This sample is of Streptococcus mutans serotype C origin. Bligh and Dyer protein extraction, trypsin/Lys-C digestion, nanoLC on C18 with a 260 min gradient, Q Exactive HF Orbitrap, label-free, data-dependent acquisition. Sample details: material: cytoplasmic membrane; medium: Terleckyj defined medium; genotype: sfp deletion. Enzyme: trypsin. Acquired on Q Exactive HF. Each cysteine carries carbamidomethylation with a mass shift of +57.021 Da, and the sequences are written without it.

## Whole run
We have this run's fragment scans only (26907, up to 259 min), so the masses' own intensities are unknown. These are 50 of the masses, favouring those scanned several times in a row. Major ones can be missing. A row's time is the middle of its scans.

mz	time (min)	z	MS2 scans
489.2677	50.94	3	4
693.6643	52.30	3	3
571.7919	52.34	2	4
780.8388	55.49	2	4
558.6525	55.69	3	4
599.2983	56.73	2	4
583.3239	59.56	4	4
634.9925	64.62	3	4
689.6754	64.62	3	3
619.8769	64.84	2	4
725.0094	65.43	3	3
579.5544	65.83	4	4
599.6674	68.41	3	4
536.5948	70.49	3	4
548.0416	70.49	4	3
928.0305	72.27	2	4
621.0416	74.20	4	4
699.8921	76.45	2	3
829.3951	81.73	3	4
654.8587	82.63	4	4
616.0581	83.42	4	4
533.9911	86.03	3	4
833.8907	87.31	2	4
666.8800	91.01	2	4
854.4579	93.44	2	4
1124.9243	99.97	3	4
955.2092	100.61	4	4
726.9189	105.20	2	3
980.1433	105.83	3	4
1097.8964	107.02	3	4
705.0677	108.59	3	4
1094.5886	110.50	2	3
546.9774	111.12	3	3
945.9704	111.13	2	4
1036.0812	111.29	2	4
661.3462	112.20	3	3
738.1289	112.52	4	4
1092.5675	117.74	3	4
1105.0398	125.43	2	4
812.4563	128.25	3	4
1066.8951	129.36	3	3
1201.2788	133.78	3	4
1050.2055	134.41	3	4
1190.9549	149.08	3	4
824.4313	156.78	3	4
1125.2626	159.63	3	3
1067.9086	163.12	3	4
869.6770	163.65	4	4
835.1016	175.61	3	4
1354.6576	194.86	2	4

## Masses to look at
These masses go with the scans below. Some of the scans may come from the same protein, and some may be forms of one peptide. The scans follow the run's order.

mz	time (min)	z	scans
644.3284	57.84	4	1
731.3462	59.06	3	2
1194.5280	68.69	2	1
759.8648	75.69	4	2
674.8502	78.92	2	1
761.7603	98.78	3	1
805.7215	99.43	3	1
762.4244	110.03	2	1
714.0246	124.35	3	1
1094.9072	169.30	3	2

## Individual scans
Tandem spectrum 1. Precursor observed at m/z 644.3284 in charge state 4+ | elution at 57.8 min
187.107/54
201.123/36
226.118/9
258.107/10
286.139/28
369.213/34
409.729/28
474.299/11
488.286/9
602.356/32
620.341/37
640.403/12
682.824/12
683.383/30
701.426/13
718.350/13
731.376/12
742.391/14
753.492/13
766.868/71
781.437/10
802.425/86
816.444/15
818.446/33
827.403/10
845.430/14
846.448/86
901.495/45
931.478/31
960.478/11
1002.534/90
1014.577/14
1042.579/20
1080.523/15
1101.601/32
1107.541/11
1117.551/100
Hits:
#1 ILRENGYPVPAGAEFDNKDEALR | 90%
Identified fragments: b7 at 846.448; y14++ at 766.868; b6 at 683.383; b9 at 1042.579; a9 at 1014.577; y13++ at 718.350; y12++ at 682.824; y9 at 1107.541; y8 at 960.478; internal GAE at 258.107; internal PAG at 226.118; y4 at 488.286

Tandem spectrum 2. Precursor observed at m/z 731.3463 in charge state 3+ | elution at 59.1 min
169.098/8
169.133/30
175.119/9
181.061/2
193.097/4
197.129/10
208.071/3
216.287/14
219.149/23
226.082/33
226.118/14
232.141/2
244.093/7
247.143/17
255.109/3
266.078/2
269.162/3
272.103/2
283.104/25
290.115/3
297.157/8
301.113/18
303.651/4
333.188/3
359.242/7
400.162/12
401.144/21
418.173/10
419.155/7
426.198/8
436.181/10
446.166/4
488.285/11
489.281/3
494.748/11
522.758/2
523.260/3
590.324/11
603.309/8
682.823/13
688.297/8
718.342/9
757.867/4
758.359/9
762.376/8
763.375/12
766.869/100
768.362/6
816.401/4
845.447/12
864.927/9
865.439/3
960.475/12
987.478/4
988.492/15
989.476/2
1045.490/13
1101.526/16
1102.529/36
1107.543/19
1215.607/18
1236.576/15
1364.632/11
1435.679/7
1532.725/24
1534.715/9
Compared with scan 1, this peptide measures about 382.27 Da lighter. Shared peaks include scan 1's y4, y8, y9, y12++, y13++ and y14++. Moved by the same mass: that scan's b6 to 301.113 (b3 here).
Hits:
#1 ENGYPVPAGAEFDNKDEALR | 99%
Identified fragments: y14++ at 766.869; b2-H2O at 226.082; internal PV-CO at 169.133; b3-H2O at 283.104; y14 at 1532.725; y9 at 1107.543; b3 at 301.113; y10 at 1236.576; internal PAG at 226.118; y12++ at 682.823; y8 at 960.475; y7 at 845.447; y4 at 488.285; y12 at 1364.632; internal PV at 197.129; y13++ at 718.342; y14-NH3++ at 758.359; y16++ at 864.927; y1 at 175.119; internal PAGAE at 426.198; y5 at 603.309; internal PA at 169.098; internal PAGA at 297.157; y3 at 359.242; b2 at 244.093; y13 at 1435.679; b4-H2O at 446.166; y14-H2O++ at 757.867; y15++ at 816.401
Probably mixed in: FVIGGPQGDSGLTGR, charge 2, m/z 730.88; its peaks: y2 at 232.141; b2 at 247.143; y3 at 333.188; y6 at 590.324; y8 at 762.376; y10 at 987.478; y12 at 1101.526

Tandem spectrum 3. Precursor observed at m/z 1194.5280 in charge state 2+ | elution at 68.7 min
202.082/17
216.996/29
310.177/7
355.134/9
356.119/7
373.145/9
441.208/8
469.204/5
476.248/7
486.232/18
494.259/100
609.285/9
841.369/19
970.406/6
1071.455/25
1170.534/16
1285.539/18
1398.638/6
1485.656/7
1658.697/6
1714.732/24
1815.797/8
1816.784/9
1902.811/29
Hits:
#1 GNSNISTGGDSIDVTETMDPSYK | 99%
Identified fragments: y4 at 494.259; y18 at 1902.811; y9 at 1071.455; y16 at 1714.732; y7 at 841.369; b5 at 486.232; y11 at 1285.539; internal NS at 202.082; y10 at 1170.534; y5 at 609.285; b4-H2O at 355.134; b4 at 373.145; y17 at 1815.797; y13 at 1485.656; y2 at 310.177; b4-NH3 at 356.119; y4-H2O at 476.248; y8 at 970.406; y12 at 1398.638; b5-NH3 at 469.204

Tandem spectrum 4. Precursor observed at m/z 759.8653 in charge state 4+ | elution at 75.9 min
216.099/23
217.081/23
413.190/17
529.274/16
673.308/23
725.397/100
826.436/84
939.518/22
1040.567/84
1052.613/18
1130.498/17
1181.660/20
Hits:
#1 QFHPYIQTDYSESQMELITPVAHSSK | 90%
Identified fragments: y7 at 725.397; y8 at 826.436; internal TD at 217.081; internal SQ at 216.099; b5 at 673.308; y9 at 939.518; y11 at 1181.660; y10 at 1052.613; b3 at 413.190; y5 at 529.274

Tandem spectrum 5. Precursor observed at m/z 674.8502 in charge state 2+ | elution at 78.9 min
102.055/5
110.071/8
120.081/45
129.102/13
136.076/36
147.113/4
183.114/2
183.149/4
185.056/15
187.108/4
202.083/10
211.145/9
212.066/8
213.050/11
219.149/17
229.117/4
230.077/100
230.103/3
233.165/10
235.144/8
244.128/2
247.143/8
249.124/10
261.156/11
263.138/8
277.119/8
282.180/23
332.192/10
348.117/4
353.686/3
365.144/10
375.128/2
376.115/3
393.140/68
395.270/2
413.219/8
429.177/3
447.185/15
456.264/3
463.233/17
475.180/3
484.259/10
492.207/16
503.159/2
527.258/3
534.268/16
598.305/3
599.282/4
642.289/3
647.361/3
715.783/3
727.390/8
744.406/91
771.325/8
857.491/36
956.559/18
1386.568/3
Hits:
#1 DNYVIPLAMANK | 99%
Identified fragments: b2 at 230.077; y7 at 744.406; b3 at 393.140; y8 at 857.491; immonium Y at 136.076; internal PLA at 282.180; y9 at 956.559; y4 at 463.233; y5 at 534.268; b4 at 492.207; y1-H2O at 129.102; b2-NH3 at 213.050; y2 at 261.156; a3 at 365.144; a2 at 202.083; y3 at 332.192; internal PLAMA at 484.259; internal IP at 211.145; internal PLAM at 413.219; b2-H2O at 212.066; y7-NH3 at 727.390; internal YV-CO at 235.144; internal YV at 263.138; internal IP-CO at 183.149; y1 at 147.113; internal PLAMAN at 598.305; y6 at 647.361; b4-NH3 at 475.180; b3-NH3 at 376.115; b3-H2O at 375.128; y2-NH3 at 244.128

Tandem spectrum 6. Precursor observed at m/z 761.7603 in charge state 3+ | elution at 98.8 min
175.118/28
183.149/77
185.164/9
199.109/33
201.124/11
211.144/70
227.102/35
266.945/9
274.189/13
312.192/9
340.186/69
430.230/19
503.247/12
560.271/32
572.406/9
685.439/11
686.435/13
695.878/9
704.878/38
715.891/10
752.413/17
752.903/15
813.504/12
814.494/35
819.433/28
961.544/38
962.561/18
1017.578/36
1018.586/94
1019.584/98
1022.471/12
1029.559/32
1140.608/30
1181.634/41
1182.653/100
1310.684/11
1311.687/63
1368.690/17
Hits: no peptide assigned

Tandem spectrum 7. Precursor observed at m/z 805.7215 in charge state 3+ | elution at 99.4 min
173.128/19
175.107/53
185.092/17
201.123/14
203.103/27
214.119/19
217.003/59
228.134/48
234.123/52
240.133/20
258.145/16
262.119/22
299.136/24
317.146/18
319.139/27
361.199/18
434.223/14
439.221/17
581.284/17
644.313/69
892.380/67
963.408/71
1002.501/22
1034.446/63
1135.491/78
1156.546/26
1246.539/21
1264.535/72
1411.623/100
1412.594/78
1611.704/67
Hits:
#1 TTNFGLGISIFETAASHNDYEK | 90%
Identified fragments: y12 at 1411.623; y10 at 1135.491; y11 at 1264.535; y8 at 963.408; y7 at 892.380; y14 at 1611.704; y9 at 1034.446; a2 at 175.107; internal NF-CO at 234.123; internal GLG at 228.134; b2 at 203.103; internal NFG at 319.139; b3-H2O at 299.136; internal NF at 262.119; y11-H2O at 1246.539; internal IS-CO at 173.128; b3 at 317.146; y3 at 439.221; b2-H2O at 185.092; y2-H2O at 258.145; internal IS at 201.123

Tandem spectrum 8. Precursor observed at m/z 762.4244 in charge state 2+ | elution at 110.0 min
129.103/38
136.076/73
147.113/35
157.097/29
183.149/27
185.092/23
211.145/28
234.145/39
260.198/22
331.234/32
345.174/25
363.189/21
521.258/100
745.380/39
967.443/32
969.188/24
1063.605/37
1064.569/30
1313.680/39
Hits:
#1 LPSYYDDLLIAIK | 99%
Identified fragments: immonium Y at 136.076; y1-H2O at 129.103; y9 at 1063.605; y1 at 147.113; b8 at 967.443; y3 at 331.234; internal PS-CO at 157.097; b2 at 211.145; a2 at 183.149; internal PS at 185.092; y2 at 260.198

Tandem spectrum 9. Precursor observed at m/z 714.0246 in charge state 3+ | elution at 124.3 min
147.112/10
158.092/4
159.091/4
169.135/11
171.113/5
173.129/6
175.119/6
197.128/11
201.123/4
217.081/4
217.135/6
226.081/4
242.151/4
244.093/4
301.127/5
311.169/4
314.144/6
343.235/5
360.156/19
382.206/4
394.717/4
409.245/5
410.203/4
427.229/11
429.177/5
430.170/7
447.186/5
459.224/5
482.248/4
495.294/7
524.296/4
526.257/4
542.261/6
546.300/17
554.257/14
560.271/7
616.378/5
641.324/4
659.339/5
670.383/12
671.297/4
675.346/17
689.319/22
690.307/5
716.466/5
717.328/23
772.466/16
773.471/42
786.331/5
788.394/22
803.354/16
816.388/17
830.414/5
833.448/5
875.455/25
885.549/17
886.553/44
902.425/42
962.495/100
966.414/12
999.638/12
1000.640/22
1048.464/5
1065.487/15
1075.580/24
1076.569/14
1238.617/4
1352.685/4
Hits:
#1 VPFDSLENYISSIEHYVK | 99%
Identified fragments: y8 at 962.495; b8 at 902.425; y7 at 875.455; y9 at 1075.580; internal PFD at 360.156; y4 at 546.300; y5 at 675.346; b9 at 1065.487; b2 at 197.128; a2 at 169.135; y1 at 147.112; internal EHY at 430.170; internal PFDSL at 560.271; internal SL-CO at 173.129; y3 at 409.245; b6 at 659.339; internal HY at 301.127; internal PFDS at 447.186; b9-NH3 at 1048.464; b4 at 459.224; b6-H2O at 641.324; y11 at 1352.685; internal EN-H2O at 226.081; internal EN at 244.093; internal SL at 201.123; y6++ at 394.717
Probably mixed in: LGANAILGVSIAVAR, charge 2, m/z 712.93; its peaks: b2 at 171.113; y1 at 175.119; b3 at 242.151; b5 at 427.229; y6 at 616.378; y8 at 772.466; y9 at 885.549

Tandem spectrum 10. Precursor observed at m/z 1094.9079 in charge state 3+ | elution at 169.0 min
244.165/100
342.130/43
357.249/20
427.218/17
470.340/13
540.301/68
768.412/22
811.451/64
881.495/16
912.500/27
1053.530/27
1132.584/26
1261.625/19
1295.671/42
Hits:
#1 SPLELIDLGDIELLMLQQEGYTPEDILPK | 90%
Identified fragments: y2 at 244.165; b5 at 540.301; y7 at 811.451; internal PED at 342.130; b12 at 1295.671; y8 at 912.500; y10 at 1132.584; b7 at 768.412; y3 at 357.249; y11 at 1261.625; b4 at 427.218; b8 at 881.495

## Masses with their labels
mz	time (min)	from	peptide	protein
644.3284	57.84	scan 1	ILRENGYPVPAGAEFDNKDEALR	gshAB
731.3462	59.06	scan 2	ENGYPVPAGAEFDNKDEALR	gshAB
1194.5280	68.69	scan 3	GNSNISTGGDSIDVTETMDPSYK	gshAB
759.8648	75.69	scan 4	QFHPYIQTDYSESQMELITPVAHSSK	gshAB
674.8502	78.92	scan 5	DNYVIPLAMANK	gshAB
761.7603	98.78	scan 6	unassigned	-
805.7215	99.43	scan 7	TTNFGLGISIFETAASHNDYEK	gshAB
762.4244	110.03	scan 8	LPSYYDDLLIAIK	gshAB
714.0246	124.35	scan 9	VPFDSLENYISSIEHYVK	gshAB
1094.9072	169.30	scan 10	SPLELIDLGDIELLMLQQEGYTPEDILPK	a variant or close relative of gshAB

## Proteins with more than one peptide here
- Scans 1, 2, 3, 4, 5, 7, 8, 9 and 10: 9 peptides of Glutathione biosynthesis bifunctional protein GshAB (gshAB, Q8DW15) or of its close relatives.